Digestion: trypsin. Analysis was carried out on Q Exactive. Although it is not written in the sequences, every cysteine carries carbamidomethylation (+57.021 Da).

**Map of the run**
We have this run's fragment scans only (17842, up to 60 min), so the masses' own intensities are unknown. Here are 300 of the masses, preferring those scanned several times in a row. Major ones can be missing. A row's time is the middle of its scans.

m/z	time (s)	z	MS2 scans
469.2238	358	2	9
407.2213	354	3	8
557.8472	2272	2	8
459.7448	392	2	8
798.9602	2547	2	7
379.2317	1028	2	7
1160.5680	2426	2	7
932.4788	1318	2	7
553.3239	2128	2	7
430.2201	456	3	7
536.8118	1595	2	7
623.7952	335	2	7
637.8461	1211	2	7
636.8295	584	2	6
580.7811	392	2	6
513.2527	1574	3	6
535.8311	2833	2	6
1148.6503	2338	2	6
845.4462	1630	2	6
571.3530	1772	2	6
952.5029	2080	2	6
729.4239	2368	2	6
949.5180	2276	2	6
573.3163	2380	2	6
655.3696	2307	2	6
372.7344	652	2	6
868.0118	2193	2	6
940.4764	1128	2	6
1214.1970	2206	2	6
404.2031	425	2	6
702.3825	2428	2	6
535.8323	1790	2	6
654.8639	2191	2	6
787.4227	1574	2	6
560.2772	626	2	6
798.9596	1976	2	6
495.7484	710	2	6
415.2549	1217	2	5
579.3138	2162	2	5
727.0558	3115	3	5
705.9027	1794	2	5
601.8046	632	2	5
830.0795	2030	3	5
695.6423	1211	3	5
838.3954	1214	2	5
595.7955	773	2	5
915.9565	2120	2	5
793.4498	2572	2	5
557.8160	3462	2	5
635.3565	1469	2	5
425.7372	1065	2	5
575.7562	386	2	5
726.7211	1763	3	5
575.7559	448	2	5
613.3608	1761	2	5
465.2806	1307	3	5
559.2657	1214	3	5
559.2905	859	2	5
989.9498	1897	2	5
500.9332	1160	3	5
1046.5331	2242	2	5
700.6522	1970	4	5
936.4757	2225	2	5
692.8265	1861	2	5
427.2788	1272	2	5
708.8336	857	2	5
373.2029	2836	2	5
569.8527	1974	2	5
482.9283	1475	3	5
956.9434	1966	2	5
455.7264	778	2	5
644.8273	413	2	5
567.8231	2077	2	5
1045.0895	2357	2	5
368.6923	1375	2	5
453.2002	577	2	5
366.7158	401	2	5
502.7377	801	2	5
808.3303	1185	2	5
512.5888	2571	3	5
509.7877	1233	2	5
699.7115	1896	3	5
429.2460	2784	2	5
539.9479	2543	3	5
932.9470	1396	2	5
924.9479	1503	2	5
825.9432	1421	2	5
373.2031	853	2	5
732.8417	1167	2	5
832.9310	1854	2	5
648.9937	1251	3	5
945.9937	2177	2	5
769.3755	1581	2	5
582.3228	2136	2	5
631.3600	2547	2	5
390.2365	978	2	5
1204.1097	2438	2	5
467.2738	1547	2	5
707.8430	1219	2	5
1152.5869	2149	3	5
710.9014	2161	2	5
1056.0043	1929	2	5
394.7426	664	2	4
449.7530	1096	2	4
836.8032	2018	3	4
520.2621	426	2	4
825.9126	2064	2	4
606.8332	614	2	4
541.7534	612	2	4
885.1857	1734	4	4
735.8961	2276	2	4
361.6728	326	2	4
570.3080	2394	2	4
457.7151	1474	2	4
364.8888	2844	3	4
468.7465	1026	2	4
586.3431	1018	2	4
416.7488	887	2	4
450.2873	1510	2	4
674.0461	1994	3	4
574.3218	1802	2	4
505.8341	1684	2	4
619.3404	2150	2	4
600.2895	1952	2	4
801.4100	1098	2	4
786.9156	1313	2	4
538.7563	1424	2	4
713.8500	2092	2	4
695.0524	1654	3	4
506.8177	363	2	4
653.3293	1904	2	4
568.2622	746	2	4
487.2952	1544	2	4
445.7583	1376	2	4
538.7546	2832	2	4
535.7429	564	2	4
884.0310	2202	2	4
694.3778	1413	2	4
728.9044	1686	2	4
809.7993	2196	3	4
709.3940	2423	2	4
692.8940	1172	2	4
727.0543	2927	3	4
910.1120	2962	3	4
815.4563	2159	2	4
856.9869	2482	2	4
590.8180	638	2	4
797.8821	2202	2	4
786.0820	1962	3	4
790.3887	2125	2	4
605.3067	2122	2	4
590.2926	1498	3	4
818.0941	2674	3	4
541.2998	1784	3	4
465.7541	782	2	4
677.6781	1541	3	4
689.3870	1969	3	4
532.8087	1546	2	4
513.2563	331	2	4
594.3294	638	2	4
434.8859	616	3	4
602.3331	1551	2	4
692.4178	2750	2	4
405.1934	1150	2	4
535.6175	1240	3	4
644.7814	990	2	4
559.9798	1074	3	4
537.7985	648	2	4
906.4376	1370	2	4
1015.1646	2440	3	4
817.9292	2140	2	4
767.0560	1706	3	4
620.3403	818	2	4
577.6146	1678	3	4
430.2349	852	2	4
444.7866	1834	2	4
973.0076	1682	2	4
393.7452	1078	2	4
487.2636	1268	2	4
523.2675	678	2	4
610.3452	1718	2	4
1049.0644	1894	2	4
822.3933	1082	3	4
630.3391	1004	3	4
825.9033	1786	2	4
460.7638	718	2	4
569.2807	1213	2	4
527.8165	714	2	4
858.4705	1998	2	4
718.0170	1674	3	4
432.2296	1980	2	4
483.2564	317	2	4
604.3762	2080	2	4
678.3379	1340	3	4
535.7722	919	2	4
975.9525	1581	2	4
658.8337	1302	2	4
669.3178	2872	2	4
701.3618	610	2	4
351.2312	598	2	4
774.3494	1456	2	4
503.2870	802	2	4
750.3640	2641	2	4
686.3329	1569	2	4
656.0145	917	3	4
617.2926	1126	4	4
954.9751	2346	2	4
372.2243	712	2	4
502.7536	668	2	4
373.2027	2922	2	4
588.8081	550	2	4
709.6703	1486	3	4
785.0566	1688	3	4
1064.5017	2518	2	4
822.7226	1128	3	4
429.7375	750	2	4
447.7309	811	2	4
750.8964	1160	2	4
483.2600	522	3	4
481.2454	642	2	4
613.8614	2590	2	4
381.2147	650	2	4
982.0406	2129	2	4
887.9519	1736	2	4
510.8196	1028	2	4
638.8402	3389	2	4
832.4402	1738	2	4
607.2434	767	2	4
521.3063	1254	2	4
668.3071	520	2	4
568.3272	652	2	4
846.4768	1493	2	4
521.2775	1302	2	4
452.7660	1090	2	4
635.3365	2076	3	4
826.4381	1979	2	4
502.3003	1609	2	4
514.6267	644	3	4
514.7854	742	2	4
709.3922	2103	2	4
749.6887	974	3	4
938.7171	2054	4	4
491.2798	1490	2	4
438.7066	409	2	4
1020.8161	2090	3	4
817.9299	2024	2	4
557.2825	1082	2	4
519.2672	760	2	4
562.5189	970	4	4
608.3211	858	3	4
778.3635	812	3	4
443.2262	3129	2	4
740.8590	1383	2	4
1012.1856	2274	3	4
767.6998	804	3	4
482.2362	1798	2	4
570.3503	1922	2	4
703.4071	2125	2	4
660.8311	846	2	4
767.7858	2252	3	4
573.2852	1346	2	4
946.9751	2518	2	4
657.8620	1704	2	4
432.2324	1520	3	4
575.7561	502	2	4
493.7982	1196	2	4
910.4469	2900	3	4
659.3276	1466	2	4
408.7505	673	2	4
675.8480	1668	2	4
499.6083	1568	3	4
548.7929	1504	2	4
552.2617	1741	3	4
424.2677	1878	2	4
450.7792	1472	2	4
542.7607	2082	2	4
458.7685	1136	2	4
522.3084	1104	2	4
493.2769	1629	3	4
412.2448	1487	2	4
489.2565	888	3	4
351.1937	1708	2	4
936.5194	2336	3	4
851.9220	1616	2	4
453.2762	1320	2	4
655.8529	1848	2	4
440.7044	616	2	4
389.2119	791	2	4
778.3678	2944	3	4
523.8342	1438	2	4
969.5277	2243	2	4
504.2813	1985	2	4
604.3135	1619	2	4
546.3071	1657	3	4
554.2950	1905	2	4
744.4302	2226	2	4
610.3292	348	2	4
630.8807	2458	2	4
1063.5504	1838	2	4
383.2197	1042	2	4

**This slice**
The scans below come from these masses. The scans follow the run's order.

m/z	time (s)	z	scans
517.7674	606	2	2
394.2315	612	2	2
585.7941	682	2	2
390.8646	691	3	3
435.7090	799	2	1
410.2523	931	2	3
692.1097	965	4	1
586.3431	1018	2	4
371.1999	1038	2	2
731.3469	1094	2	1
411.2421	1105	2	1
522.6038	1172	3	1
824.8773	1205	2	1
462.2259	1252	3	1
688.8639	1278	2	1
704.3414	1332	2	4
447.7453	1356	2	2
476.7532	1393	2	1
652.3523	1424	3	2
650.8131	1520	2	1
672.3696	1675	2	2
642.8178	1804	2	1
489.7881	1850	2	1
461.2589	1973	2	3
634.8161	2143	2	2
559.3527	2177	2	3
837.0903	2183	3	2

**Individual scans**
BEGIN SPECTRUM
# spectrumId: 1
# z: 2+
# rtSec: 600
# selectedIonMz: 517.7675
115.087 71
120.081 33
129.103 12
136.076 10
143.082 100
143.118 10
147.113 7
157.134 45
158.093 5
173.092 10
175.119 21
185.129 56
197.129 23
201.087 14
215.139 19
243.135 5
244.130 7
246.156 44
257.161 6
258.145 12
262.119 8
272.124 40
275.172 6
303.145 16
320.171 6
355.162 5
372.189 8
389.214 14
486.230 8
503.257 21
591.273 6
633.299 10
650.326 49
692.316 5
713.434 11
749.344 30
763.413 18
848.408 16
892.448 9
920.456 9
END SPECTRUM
Ions assigned: y1 +K at 147.113; y2 +Q at 275.172; y3 +N at 389.214; y4 +N at 503.257; y5 +F at 650.326; y6 +I at 763.413; y7 +E at 892.448; b2 +AA at 143.082; b3 +E at 272.124; y1-H2O at 129.103; y2-H2O at 257.161; y2-NH3 at 258.145; y3-NH3 at 372.189; y4-NH3 at 486.230; y5-NH3 at 633.299; a2 at 115.087; a3 at 244.130; AE-CO internal at 173.092; AE internal at 201.087; EI-CO internal at 215.139; EI internal at 243.135; FN internal at 262.119; F immonium at 120.081
Matches:
1) AAEIFNNQK: almost certain

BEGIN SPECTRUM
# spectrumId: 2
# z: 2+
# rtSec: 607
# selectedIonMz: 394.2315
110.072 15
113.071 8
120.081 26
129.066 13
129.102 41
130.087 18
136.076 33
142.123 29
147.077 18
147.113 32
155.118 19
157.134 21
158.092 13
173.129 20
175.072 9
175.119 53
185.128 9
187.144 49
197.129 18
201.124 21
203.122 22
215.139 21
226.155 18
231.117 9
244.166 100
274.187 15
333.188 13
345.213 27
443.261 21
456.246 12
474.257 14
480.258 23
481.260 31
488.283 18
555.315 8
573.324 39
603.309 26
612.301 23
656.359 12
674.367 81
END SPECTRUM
Ions assigned: y1 +K at 147.113; y2 +P at 244.166; y3 +T at 345.213; y4 +E at 474.257; y5 +V at 573.324; y6 +T at 674.367; b2 +IT at 215.139; y1-H2O at 129.102; y1-NH3 at 130.087; y2-H2O at 226.155; y4-H2O at 456.246; y5-H2O at 555.315; y6-H2O at 656.359; b2-H2O at 197.129; a2 at 187.144; TV-CO internal at 173.129; TV internal at 201.124
Matches:
1) ITVETPK: almost certain

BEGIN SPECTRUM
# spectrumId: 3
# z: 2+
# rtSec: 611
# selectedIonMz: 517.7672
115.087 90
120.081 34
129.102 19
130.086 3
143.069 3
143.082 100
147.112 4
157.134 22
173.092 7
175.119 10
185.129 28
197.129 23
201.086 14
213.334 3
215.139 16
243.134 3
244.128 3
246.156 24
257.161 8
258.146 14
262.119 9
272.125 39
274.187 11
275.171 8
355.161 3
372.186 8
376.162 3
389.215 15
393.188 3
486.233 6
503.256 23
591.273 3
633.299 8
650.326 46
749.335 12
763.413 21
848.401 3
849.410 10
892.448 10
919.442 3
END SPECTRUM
The same precursor as scan 1 and at about the same time. The peaks in common include that scan's b3, y1, y2, y3, y4, y5, y6 and y7.
Ions assigned: y1 +K at 147.112; y2 +Q at 275.171; y3 +N at 389.215; y4 +N at 503.256; y5 +F at 650.326; y6 +I at 763.413; y7 +E at 892.448; b2 +AA at 143.082; b3 +E at 272.125; y1-H2O at 129.102; y1-NH3 at 130.086; y2-H2O at 257.161; y2-NH3 at 258.146; y3-NH3 at 372.186; y4-NH3 at 486.233; y5-NH3 at 633.299; a2 at 115.087; a3 at 244.128; AE-CO internal at 173.092; AE internal at 201.086; EI-CO internal at 215.139; EI internal at 243.134; FN internal at 262.119; FNN internal at 376.162; F immonium at 120.081
Matches:
1) AAEIFNNQK: almost certain

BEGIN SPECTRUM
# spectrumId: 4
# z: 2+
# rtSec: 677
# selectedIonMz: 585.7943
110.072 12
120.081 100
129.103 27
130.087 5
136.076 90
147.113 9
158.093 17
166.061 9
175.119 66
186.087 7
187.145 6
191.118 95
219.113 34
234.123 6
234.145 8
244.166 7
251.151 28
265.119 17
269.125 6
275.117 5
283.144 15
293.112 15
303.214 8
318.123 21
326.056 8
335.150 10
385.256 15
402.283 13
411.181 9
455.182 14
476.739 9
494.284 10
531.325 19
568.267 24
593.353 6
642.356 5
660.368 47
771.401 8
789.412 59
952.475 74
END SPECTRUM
Ions assigned: y1 +R at 175.119; y2 +K at 303.214; y3 +V at 402.283; y4 +E at 531.325; y5 +E at 660.368; y6 +E at 789.412; y7 +Y at 952.475; y7²⁺ at 476.739; b2 +AF at 219.113; y1-NH3 at 158.093; y3-NH3 at 385.256; y5-H2O at 642.356; y6-H2O at 771.401; a2 at 191.118; YE-CO internal at 265.119; YE internal at 293.112; F immonium at 120.081; Y immonium at 136.076
Matches:
1) AFYEEEVKR: almost certain

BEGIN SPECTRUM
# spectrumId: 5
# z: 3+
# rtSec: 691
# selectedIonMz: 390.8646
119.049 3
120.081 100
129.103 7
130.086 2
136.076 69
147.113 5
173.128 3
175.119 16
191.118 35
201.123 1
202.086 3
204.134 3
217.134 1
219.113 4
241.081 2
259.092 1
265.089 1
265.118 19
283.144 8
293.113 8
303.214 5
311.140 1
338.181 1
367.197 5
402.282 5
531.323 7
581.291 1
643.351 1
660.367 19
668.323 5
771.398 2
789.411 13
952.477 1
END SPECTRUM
The same neutral mass as scan 4, at another charge and at about the same time. The peaks in common include that scan's b2, y1, y2, y3, y4, y5, y6 and y7.
Ions assigned: y1 +R at 175.119; y2 +K at 303.214; y3 +V at 402.282; y4 +E at 531.323; y5 +E at 660.367; y6 +E at 789.411; y7 +Y at 952.477; b2 +AF at 219.113; y6-H2O at 771.398; a2 at 191.118; EE-H2O internal at 241.081; EE internal at 259.092; YE-CO internal at 265.118; FY-CO internal at 283.144; YE internal at 293.113; FY internal at 311.140; F immonium at 120.081; Y immonium at 136.076
Matches:
1) AFYEEEVKR: almost certain

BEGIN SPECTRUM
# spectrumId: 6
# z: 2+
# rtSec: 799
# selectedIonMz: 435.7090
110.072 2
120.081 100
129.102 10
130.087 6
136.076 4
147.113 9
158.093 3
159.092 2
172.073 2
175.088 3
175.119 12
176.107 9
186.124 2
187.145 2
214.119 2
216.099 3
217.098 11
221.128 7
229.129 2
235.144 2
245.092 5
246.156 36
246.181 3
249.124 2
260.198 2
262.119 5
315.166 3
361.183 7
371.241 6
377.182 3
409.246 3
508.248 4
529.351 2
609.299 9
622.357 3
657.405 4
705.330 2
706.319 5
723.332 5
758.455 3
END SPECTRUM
Ions assigned: y1 +R at 175.119; y2 +A at 246.156; y3 +D at 361.183; y4 +F at 508.248; y5 +T at 609.299; b2 +FN at 262.119; y1-NH3 at 158.093; y2-NH3 at 229.129; y6-H2O at 705.330; y6-NH3 at 706.319; b2-NH3 at 245.092; NT internal at 216.099; TF-CO internal at 221.128; TF internal at 249.124; F immonium at 120.081
Matches:
1) FNTFDAR: almost certain

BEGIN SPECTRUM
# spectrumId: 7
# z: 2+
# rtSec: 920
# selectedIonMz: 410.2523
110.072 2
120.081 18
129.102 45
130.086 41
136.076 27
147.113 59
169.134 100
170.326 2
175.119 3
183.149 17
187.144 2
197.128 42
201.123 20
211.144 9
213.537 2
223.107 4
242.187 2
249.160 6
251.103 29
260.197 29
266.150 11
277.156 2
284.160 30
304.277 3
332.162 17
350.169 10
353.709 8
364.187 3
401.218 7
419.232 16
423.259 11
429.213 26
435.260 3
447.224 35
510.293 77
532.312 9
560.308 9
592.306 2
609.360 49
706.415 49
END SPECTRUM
Ions assigned: y1 +K at 147.113; y2 +I at 260.197; y3 +Y at 423.259; y4 +S at 510.293; y5 +V at 609.360; y6 +P at 706.415; y6²⁺ at 353.709; b2 +IP at 211.144; b5 +VSY at 560.308; y1-H2O at 129.102; y1-NH3 at 130.086; y2-H2O at 242.187; a2 at 183.149; a5 at 532.312; PV-CO internal at 169.134; PV internal at 197.128; SY-CO internal at 223.107; YI-CO internal at 249.160; SY internal at 251.103; PVS-H2O internal at 266.150; YI internal at 277.156; PVS internal at 284.160; VSY-H2O internal at 332.162; VSY internal at 350.169; SYI internal at 364.187; PVSY internal at 447.224; Y immonium at 136.076
Matches:
1) IPVSYIK: almost certain

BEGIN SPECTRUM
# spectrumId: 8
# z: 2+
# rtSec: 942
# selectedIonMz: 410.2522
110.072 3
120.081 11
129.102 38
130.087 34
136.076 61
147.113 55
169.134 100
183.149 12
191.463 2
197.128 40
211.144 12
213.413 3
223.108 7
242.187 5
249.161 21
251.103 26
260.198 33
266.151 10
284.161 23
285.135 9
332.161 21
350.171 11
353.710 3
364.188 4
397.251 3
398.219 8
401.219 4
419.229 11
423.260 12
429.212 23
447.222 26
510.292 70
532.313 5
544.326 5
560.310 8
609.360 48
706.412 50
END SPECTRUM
Same precursor as scan 7 and at about the same time. Recurring here: that scan's b5, y1, y2, y3, y4, y5, y6 and y6²⁺.
Ions assigned: y1 +K at 147.113; y2 +I at 260.198; y3 +Y at 423.260; y4 +S at 510.292; y5 +V at 609.360; y6 +P at 706.412; y6²⁺ at 353.710; b2 +IP at 211.144; b5 +VSY at 560.310; y1-H2O at 129.102; y1-NH3 at 130.087; y2-H2O at 242.187; a2 at 183.149; a5 at 532.313; PV-CO internal at 169.134; PV internal at 197.128; SY-CO internal at 223.108; SY internal at 251.103; PVS-H2O internal at 266.151; PVS internal at 284.161; VSY-H2O internal at 332.161; VSY internal at 350.171; SYI internal at 364.188; PVSY internal at 447.222; Y immonium at 136.076
Matches:
1) IPVSYIK: almost certain

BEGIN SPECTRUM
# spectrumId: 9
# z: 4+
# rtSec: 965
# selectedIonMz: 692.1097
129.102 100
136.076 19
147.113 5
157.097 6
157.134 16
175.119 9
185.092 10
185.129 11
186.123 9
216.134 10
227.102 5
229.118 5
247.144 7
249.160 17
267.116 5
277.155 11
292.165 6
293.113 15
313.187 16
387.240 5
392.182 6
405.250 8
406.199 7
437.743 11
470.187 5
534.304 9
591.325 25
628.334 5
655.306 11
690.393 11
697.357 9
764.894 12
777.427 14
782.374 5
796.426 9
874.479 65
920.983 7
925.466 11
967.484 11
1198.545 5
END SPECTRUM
Ions assigned: y1 +R at 175.119; y4 +PVY at 534.304; y5 +G at 591.325; y6 +V at 690.393; y7 +S at 777.427; y8 +P at 874.479; y8²⁺ at 437.743; y14²⁺ at 764.894; b2 +KY at 292.165; b3 +I at 405.250; b5 +YE at 697.357; b3-H2O at 387.240; KPS internal at 313.187; IYE internal at 406.199; PEQD internal at 470.187; PEQDGK internal at 655.306; Y immonium at 136.076
Matches:
1) KYIYEIEPAKPEQDGKPSVGPVYR with an M+2 precursor: more likely than not
2) KYIYEIEPAKPEQ[Deamidated]DGKPSVGPVYR with an M+1 precursor: less likely

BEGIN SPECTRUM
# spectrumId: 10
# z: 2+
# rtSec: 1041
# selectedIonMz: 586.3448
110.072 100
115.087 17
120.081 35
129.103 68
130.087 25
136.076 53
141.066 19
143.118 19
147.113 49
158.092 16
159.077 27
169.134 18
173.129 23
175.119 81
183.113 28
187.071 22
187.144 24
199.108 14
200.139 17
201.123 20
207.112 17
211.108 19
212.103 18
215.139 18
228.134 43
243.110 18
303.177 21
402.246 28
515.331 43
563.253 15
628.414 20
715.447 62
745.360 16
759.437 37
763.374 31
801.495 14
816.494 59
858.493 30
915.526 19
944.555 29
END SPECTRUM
Ions assigned: y1 +R at 175.119; y2 +Q at 303.177; y3 +V at 402.246; y4 +L at 515.331; y5 +I at 628.414; y6 +S at 715.447; y7 +T at 816.494; y8 +Q at 944.555; b2 +LN at 228.134; y1-NH3 at 158.092; b2-NH3 at 211.108; a2 at 200.139
Matches:
1) LNQTSILVQR: almost certain

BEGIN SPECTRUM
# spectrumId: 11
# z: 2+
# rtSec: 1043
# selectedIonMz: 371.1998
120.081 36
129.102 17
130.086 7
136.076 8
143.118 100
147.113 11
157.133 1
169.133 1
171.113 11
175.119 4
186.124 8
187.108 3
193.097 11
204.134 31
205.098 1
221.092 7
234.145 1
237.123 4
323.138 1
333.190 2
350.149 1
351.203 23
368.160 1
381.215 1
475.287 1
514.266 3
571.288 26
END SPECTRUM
Ions assigned: y1 +K at 147.113; y2 +G at 204.134; y3 +F at 351.203; y4 +Y at 514.266; y5 +G at 571.288; b2 +GL at 171.113; y1-H2O at 129.102; y1-NH3 at 130.086; y2-H2O at 186.124; y2-NH3 at 187.108; y3-H2O at 333.190; a2 at 143.118; GY-CO internal at 193.097; FG internal at 205.098; GY internal at 221.092; GYF internal at 368.160; F immonium at 120.081; Y immonium at 136.076
Matches:
1) GLGYFGK: almost certain

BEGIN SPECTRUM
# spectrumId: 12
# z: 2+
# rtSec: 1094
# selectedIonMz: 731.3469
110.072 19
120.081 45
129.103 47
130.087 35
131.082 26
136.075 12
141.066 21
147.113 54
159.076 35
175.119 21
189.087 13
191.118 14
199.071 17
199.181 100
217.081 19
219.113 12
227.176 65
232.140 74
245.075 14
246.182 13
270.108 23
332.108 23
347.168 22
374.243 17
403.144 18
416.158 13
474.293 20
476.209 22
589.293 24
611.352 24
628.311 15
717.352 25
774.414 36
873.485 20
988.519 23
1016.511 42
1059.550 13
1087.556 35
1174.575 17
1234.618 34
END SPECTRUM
Ions assigned: y1 +K at 147.113; y2 +V at 246.182; y4 +DL at 474.293; y5 +H at 611.352; y6 +Y at 774.414; y7 +V at 873.485; y8 +D at 988.519; y9 +A at 1059.550; y10 +D at 1174.575; b2 +AS at 159.076; b4 +ED at 403.144; y1-H2O at 129.103; y1-NH3 at 130.087; b2-H2O at 141.066; b3-H2O at 270.108; a2 at 131.082; SED internal at 332.108; YHD internal at 416.158; H immonium at 110.072; Y immonium at 136.075
Matches:
1) ASEDADVYHDLVK: almost certain

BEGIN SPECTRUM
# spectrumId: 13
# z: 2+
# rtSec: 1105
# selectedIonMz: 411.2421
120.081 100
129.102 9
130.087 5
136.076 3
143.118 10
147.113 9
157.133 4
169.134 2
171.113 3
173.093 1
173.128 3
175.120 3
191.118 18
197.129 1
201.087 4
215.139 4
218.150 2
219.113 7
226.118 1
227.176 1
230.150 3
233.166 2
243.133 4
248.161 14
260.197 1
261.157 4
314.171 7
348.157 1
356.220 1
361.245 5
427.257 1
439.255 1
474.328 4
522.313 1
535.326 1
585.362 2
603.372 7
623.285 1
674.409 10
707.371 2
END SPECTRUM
Ions assigned: y1 +K at 147.113; y2 +T at 248.161; y3 +L at 361.245; y4 +L at 474.328; y5 +E at 603.372; y6 +A at 674.409; b2 +FA at 219.113; b3 +E at 348.157; y1-H2O at 129.102; y1-NH3 at 130.087; y2-H2O at 230.150; y5-H2O at 585.362; a2 at 191.118; AE-CO internal at 173.093; LT-H2O internal at 197.129; AE internal at 201.087; LT internal at 215.139; LL internal at 227.176; EL internal at 243.133; AEL internal at 314.171; ELL internal at 356.220; AELL internal at 427.257; F immonium at 120.081
Matches:
1) FAELLTK: almost certain

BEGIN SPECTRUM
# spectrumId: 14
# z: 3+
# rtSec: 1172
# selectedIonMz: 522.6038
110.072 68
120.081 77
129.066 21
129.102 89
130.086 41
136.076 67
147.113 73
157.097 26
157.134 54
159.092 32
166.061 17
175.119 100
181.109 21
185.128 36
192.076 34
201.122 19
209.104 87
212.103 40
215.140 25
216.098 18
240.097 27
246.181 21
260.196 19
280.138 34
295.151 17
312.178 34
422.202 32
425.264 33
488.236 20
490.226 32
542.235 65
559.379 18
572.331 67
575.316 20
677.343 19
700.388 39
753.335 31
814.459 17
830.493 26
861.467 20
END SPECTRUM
Ions assigned: y1 +R at 175.119; y2 +H at 312.178; y3 +I at 425.264; y4 +F at 572.331; y5 +Q at 700.388; b2 +AH at 209.104; b3 +A at 280.138; b5 +FD at 542.235; b7 +PN at 753.335; y2-NH3 at 295.151; a2 at 181.109; PN internal at 212.103; H immonium at 110.072; F immonium at 120.081
Matches:
1) AHAFDPNLQFIHR: almost certain

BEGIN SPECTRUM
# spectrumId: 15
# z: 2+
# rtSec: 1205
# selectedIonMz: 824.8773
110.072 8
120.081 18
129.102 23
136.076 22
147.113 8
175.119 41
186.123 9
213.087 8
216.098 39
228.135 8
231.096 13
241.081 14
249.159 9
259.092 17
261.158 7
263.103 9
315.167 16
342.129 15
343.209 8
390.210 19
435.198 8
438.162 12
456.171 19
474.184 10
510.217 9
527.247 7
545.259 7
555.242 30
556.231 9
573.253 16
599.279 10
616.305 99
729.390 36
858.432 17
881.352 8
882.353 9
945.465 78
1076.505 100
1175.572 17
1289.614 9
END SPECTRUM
Ions assigned: nothing assigned
Matches: no reliable match

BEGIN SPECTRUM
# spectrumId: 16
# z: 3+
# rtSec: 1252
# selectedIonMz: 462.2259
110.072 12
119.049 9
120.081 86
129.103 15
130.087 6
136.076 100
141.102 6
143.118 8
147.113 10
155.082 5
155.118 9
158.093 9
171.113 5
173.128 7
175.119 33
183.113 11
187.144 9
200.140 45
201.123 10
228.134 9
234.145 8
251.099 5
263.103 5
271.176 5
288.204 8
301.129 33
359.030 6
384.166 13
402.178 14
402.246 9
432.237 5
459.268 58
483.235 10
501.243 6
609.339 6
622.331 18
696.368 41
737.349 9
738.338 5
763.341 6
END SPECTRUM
Ions assigned: y1 +R at 175.119; y2 +L at 288.204; y3 +N at 402.246; y4 +G at 459.268; y5 +Y at 622.331; b2 +YH at 301.129; b3 +T at 402.178; b4 +V at 501.243; b6 +FD at 763.341; y1-NH3 at 158.093; y2-NH3 at 271.176; b3-H2O at 384.166; b4-H2O at 483.235; TV-CO internal at 173.128; TV-H2O internal at 183.113; NL-CO internal at 200.140; TV internal at 201.123; NL internal at 228.134; FD internal at 263.103; H immonium at 110.072; F immonium at 120.081; Y immonium at 136.076
Matches:
1) YHTVFDYGNLR: almost certain

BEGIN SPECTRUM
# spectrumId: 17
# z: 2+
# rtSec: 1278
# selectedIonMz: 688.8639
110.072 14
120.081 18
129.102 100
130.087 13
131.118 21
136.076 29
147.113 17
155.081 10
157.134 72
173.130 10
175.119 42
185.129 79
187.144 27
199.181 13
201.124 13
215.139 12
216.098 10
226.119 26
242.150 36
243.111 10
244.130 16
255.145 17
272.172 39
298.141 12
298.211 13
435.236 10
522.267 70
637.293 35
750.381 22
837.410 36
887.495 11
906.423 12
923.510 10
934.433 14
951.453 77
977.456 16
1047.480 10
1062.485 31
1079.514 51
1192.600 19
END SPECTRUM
Ions assigned: y1 +R at 175.119; y2 +P at 272.172; y3 +Y at 435.236; y4 +S at 522.267; y5 +D at 637.293; y6 +L at 750.381; y7 +S at 837.410; y8 +N at 951.453; y9 +Q at 1079.514; y10 +I at 1192.600; b2 +AL at 185.129; b3 +I at 298.211; y2-NH3 at 255.145; y8-NH3 at 934.433; y9-NH3 at 1062.485; a2 at 157.134; SL-CO internal at 173.130; SL internal at 201.124; IQ internal at 242.150; QN internal at 243.111; Y immonium at 136.076
Matches:
1) ALIQNSLDSYPR: almost certain

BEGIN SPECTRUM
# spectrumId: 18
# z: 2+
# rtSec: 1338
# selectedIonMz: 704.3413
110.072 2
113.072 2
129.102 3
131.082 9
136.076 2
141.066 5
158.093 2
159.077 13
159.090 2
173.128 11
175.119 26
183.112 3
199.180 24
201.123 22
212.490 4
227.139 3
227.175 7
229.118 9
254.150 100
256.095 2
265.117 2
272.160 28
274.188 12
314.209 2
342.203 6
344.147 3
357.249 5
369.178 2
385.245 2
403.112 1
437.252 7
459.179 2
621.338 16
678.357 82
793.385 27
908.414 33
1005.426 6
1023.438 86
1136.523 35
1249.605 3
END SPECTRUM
Ions assigned: y1 +R at 175.119; y2 +V at 274.188; y3 +Y at 437.252; y5 +PS at 621.338; y6 +G at 678.357; y7 +D at 793.385; y8 +D at 908.414; y9 +D at 1023.438; y10 +L at 1136.523; y11 +L at 1249.605; b2 +AS at 159.077; b3 +L at 272.160; b4 +L at 385.245; y1-NH3 at 158.093; y9-H2O at 1005.426; b2-H2O at 141.066; b3-H2O at 254.150; a2 at 131.082; a4 at 357.249; SL-CO internal at 173.128; SL-H2O internal at 183.112; LL-CO internal at 199.180; SL internal at 201.123; LL internal at 227.175; LD internal at 229.118; SLL internal at 314.209; LLD internal at 342.203; LDD internal at 344.147; DDDG internal at 403.112; Y immonium at 136.076
Matches:
1) ASLLDDDGPSYVR: almost certain

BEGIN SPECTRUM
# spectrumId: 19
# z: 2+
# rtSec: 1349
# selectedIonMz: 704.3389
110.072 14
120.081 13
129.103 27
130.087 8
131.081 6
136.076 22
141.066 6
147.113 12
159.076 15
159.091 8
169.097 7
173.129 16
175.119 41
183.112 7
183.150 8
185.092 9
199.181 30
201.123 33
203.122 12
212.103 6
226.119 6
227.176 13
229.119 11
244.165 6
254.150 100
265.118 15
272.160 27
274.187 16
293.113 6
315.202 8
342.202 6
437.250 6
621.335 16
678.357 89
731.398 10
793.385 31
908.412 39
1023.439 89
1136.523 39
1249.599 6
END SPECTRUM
Same precursor as scan 18 and at about the same time. Shared peaks include scan 18's y3, y5, y6, y7, y8, y9, y10 and y11.
Ions assigned: y1 +R at 175.119; y2 +V at 274.187; y3 +Y at 437.250; y5 +PS at 621.335; y6 +G at 678.357; y7 +D at 793.385; y8 +D at 908.412; y9 +D at 1023.439; y10 +L at 1136.523; y11 +L at 1249.599; b2 +AS at 159.076; b3 +L at 272.160; b2-H2O at 141.066; b3-H2O at 254.150; a2 at 131.081; a3 at 244.165; SL-CO internal at 173.129; SL-H2O internal at 183.112; PS internal at 185.092; LL-CO internal at 199.181; SL internal at 201.123; LL internal at 227.176; LD internal at 229.119; LLD internal at 342.202; Y immonium at 136.076
Matches:
1) ASLLDDDGPSYVR: almost certain

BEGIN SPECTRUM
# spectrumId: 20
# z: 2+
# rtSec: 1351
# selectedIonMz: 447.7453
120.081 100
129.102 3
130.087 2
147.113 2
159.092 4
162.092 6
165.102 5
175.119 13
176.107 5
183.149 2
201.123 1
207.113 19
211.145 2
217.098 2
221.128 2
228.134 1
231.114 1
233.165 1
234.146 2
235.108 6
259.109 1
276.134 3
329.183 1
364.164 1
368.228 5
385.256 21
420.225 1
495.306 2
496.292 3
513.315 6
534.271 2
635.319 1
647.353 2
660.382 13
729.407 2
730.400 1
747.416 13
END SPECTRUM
Ions assigned: y1 +R at 175.119; y3 +PL at 385.256; y4 +Q at 513.315; y5 +F at 660.382; y6 +S at 747.416; b2 +FS at 235.108; y3-NH3 at 368.228; y4-H2O at 495.306; y4-NH3 at 496.292; y6-H2O at 729.407; b2-H2O at 217.098; b3-H2O at 364.164; a2 at 207.113; PL-CO internal at 183.149; PL internal at 211.145; FQ internal at 276.134; F immonium at 120.081
Matches:
1) FSFQPLR: almost certain

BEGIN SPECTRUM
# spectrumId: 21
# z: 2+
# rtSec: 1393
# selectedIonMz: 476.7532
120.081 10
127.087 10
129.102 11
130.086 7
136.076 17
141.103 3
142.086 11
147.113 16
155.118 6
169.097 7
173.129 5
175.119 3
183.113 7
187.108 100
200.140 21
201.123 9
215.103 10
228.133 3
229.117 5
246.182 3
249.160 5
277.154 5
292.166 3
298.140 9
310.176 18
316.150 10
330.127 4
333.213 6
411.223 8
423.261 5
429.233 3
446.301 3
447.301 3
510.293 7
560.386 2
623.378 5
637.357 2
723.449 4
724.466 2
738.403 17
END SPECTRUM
Ions assigned: y1 +K at 147.113; y2 +Y at 310.176; y3 +I at 423.261; y4 +S at 510.293; y5 +L at 623.378; y6 +D at 738.403; b2 +DV at 215.103; b3 +D at 330.127; y1-H2O at 129.102; y1-NH3 at 130.086; y2-H2O at 292.166; a2 at 187.108; LS-CO internal at 173.129; LS-H2O internal at 183.113; LS internal at 201.123; DL internal at 229.117; IY-CO internal at 249.160; IY internal at 277.154; DLS-H2O internal at 298.140; DLS internal at 316.150; DLSI internal at 429.233; Y immonium at 136.076
Matches:
1) DVDLSIYK: highly likely

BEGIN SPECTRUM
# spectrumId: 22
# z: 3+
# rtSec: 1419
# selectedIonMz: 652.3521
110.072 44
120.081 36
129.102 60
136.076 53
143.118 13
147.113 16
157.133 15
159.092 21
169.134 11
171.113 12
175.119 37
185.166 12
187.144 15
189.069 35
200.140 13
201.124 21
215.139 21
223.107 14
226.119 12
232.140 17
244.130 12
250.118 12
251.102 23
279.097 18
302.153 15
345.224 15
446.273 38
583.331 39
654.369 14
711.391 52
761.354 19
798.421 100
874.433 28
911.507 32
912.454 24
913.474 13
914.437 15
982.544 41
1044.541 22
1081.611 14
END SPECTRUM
Ions assigned: nothing assigned
Matches: none found

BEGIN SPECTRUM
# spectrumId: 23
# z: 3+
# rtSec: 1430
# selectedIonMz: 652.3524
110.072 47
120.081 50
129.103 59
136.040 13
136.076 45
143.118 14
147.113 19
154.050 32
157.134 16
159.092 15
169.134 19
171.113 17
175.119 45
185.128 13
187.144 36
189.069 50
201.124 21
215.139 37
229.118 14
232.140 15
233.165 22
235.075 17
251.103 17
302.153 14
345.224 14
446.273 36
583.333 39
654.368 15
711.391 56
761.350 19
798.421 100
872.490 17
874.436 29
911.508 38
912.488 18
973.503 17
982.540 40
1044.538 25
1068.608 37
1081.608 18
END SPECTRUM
Ions assigned: nothing assigned
Matches: unidentified

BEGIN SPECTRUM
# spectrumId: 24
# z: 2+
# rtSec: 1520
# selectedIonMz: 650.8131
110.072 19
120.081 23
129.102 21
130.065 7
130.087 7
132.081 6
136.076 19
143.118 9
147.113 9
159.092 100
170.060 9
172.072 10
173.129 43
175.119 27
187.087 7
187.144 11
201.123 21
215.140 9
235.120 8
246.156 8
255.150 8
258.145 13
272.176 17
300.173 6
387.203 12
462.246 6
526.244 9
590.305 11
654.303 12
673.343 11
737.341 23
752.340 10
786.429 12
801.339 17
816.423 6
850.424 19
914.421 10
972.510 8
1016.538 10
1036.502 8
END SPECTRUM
Ions assigned: y1 +R at 175.119; y4 +GM[Oxidation]F at 526.244; y5 +Q at 654.303; y6 +M[Oxidation] at 801.339; y7 +L at 914.421; b2 +SL at 201.123; b3 +W at 387.203; y4-CH4SO at 462.246; y5-CH4SO at 590.305; y6-CH4SO at 737.341; y7-CH4SO at 850.424; y8-CH4SO at 1036.502; a2 at 173.129; LW-CO internal at 272.176; LW internal at 300.173; F immonium at 120.081; W immonium at 159.092
Matches:
1) SLWLM[Oxidation]QGM[Oxidation]FR: almost certain

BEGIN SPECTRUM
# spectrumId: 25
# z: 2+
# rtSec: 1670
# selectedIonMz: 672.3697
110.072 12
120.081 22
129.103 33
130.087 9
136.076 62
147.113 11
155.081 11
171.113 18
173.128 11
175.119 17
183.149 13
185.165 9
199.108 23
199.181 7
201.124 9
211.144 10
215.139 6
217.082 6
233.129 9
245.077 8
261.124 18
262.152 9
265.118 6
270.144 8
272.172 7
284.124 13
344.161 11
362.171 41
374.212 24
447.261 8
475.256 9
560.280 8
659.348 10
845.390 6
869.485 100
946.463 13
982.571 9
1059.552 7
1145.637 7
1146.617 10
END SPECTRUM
Ions assigned: y1 +R at 175.119; y4 +AAG at 374.212; y6 +AD at 560.280; y7 +V at 659.348; y9 +PL at 869.485; y10 +L at 982.571; y11 +Y at 1145.637; b2 +TP at 199.108; b3 +Y at 362.171; b4 +L at 475.256; b3-H2O at 344.161; a2 at 171.113; a4 at 447.261; LP-CO internal at 183.149; LP internal at 211.144; PY-CO internal at 233.129; PY internal at 261.124; Y immonium at 136.076
Matches:
1) TPYLPLVADAAGR: almost certain

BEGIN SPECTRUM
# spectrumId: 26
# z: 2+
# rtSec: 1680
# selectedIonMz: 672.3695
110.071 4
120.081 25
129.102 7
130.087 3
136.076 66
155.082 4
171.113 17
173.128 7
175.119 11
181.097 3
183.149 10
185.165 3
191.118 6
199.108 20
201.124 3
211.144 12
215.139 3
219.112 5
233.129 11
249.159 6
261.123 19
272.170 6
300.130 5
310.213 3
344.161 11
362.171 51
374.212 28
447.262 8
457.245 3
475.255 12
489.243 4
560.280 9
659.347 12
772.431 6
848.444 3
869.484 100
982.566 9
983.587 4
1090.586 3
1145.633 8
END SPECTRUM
The same precursor as scan 25 and at about the same time. Shared peaks include that scan's b4, y1, y4, y6, y7, y9, y10 and y11.
Ions assigned: y1 +R at 175.119; y4 +AAG at 374.212; y5 +D at 489.243; y6 +A at 560.280; y7 +V at 659.347; y8 +L at 772.431; y9 +P at 869.484; y10 +L at 982.566; y11 +Y at 1145.633; b2 +TP at 199.108; b3 +Y at 362.171; b4 +L at 475.255; b2-H2O at 181.097; b3-H2O at 344.161; b4-H2O at 457.245; a2 at 171.113; a4 at 447.262; LP-CO internal at 183.149; LP internal at 211.144; PY-CO internal at 233.129; PY internal at 261.123; PLV internal at 310.213; Y immonium at 136.076
Matches:
1) TPYLPLVADAAGR: almost certain

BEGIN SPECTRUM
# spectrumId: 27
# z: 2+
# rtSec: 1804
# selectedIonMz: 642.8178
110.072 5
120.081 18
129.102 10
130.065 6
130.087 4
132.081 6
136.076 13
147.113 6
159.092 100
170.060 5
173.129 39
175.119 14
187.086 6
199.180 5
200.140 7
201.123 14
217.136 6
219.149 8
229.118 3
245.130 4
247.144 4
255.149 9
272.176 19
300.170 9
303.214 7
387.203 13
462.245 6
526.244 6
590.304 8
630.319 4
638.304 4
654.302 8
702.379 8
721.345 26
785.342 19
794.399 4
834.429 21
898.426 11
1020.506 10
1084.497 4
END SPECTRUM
Against scan 24, this peptide measures about 15.99 Da lighter. Recurring here: that scan's b2, b3, y1, y4 and y5. Shifted by that mass: scan 24's y6 to 785.342, y7 to 898.426.
Ions assigned: y1 +R at 175.119; y4 +GM[Oxidation]F at 526.244; y5 +Q at 654.302; y6 +M at 785.342; y7 +L at 898.426; y8 +W at 1084.497; b2 +SL at 201.123; b3 +W at 387.203; y4-CH4SO at 462.245; y5-CH4SO at 590.304; y6-CH4SO at 721.345; y7-CH4SO at 834.429; y8-CH4SO at 1020.506; a2 at 173.129; LM-CO internal at 217.136; LM internal at 245.130; LW-CO internal at 272.176; LW internal at 300.170; F immonium at 120.081; W immonium at 159.092
Matches:
1) SLWLMQGM[Oxidation]FR: highly likely

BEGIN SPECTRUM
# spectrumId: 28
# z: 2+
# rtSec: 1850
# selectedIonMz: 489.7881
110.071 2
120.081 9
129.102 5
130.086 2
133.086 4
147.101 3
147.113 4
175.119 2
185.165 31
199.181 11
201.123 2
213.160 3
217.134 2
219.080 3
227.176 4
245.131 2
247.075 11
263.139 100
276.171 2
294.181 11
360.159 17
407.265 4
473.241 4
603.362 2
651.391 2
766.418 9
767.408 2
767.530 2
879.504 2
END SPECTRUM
Ions assigned: y1 +K at 147.113; y2 +F at 294.181; y3 +I at 407.265; y5 +ML at 651.391; y6 +D at 766.418; y7 +I at 879.504; b2 +VI at 213.160; y1-H2O at 129.102; y1-NH3 at 130.086; y2-H2O at 276.171; a2 at 185.165; IDM internal at 360.159; IDML internal at 473.241; F immonium at 120.081
Matches:
1) VIDMLIFK: almost certain

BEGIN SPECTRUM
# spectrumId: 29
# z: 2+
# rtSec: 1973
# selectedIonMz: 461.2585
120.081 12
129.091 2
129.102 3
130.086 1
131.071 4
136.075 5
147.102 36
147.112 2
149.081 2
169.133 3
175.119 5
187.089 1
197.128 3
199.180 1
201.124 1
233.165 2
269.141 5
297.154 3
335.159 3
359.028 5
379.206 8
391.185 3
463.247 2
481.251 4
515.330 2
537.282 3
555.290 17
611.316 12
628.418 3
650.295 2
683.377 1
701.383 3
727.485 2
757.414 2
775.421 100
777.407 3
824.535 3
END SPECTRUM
Ions assigned: nothing assigned
Matches: unassigned

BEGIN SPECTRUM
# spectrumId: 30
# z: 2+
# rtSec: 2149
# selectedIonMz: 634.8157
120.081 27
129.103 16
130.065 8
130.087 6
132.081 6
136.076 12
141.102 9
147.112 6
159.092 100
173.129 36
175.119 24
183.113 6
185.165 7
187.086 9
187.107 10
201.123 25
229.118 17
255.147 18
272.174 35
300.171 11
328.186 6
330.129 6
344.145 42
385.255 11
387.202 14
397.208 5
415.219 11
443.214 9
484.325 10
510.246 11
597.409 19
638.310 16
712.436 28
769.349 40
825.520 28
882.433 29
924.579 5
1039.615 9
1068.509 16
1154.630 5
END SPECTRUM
Against scan 27, this peptide measures about 16.00 Da lighter. Shared peaks include that scan's b2, b3 and y1. Moved by the same mass: that scan's y4 to 510.246, y5 to 638.310, y6 to 769.349, y7 to 882.433, y8 to 1068.509.
Ions assigned: y1 +R at 175.119; y4 +GMF at 510.246; y5 +Q at 638.310; y6 +M at 769.349; y7 +L at 882.433; y8 +W at 1068.509; b2 +SL at 201.123; b3 +W at 387.202; b2-H2O at 183.113; a2 at 173.129; LW internal at 300.171; F immonium at 120.081; W immonium at 159.092
Matches:
1) SLWLMQGMFR: almost certain
Further peaks fit a co-eluting peptide: LDDVIDLVIPR, 2+, precursor 634.37. Ions: b2 at 229.118; y2 at 272.174; b3 at 344.145; y3 at 385.255; b4 at 443.214; y4 at 484.325; y5 at 597.409; y6 at 712.436; y7 at 825.520; y9 at 1039.615

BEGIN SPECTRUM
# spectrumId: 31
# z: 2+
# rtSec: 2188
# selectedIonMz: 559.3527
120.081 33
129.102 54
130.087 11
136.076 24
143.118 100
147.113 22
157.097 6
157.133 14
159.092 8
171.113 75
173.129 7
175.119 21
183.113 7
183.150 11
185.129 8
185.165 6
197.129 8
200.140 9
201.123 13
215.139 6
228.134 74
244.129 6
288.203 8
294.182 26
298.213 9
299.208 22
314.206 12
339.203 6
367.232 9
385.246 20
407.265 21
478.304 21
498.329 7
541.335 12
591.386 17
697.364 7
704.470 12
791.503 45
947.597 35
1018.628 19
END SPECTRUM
Ions assigned: y1 +K at 147.113; y2 +F at 294.182; y3 +L at 407.265; y4 +A at 478.304; y5 +L at 591.386; y6 +L at 704.470; y7 +S at 791.503; y9 +GV at 947.597; y10 +A at 1018.628; b2 +VA at 171.113; b3 +G at 228.134; y1-H2O at 129.102; y1-NH3 at 130.087; a2 at 143.118; a3 at 200.140; GV internal at 157.097; LA-CO internal at 157.133; SL-CO internal at 173.129; SL-H2O internal at 183.113; LA internal at 185.129; SL internal at 201.123; GVS internal at 244.129; LLA internal at 298.213; SLL internal at 314.206; SLLA internal at 385.246; F immonium at 120.081
Matches:
1) VAGVSLLALFK: almost certain

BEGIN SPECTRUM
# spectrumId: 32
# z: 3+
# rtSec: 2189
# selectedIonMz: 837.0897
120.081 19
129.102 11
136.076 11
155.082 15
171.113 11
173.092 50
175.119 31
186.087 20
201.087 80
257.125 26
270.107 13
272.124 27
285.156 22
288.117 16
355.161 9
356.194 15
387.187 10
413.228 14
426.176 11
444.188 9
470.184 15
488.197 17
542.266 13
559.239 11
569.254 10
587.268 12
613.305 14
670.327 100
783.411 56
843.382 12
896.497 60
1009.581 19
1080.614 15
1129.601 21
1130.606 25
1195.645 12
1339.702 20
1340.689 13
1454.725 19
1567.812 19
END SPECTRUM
Ions assigned: y1 +R at 175.119; y3 +TH at 413.228; y4 +E at 542.266; y5 +A at 613.305; y6 +G at 670.327; y7 +L at 783.411; y8 +L at 896.497; y9 +I at 1009.581; y10 +A at 1080.614; y11 +D at 1195.645; y13 +GS at 1339.702; y14 +D at 1454.725; y15 +L at 1567.812; b2 +AE at 201.087; b3 +A at 272.124; b5 +TD at 488.197; b6 +V at 587.268; b9 +ANA at 843.382; b4-H2O at 355.161; b5-H2O at 470.184; b6-H2O at 569.254; a2 at 173.092; VA internal at 171.113; AN internal at 186.087; ANA internal at 257.125; ATD-H2O internal at 270.107; VAN internal at 285.156; ATD internal at 288.117; VANA internal at 356.194; ATDV internal at 387.187
Matches:
1) AEATDVANAVLDGSDAILLGAETHR: almost certain

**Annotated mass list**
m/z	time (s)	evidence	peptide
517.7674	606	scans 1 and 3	AAEIFNNQK
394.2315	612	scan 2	ITVETPK
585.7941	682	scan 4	AFYEEEVKR
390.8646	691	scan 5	AFYEEEVKR
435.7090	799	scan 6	FNTFDAR
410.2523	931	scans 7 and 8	IPVSYIK
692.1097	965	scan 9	KYIYEIEPAKPEQDGKPSVGPVYR with an M+2 precursor (uncertain)
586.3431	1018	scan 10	LNQTSILVQR
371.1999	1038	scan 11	GLGYFGK
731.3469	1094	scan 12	ASEDADVYHDLVK
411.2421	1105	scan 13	FAELLTK
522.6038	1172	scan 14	AHAFDPNLQFIHR
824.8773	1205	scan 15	no label
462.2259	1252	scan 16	YHTVFDYGNLR
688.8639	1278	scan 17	ALIQNSLDSYPR
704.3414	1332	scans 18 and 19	ASLLDDDGPSYVR
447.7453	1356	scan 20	FSFQPLR
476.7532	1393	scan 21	DVDLSIYK
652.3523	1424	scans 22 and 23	no label
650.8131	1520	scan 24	SLWLM[Oxidation]QGM[Oxidation]FR
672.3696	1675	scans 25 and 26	TPYLPLVADAAGR
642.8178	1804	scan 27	SLWLMQGM[Oxidation]FR
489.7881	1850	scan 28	VIDMLIFK
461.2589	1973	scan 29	no label
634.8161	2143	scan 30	SLWLMQGMFR
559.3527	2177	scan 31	VAGVSLLALFK
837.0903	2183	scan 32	AEATDVANAVLDGSDAILLGAETHR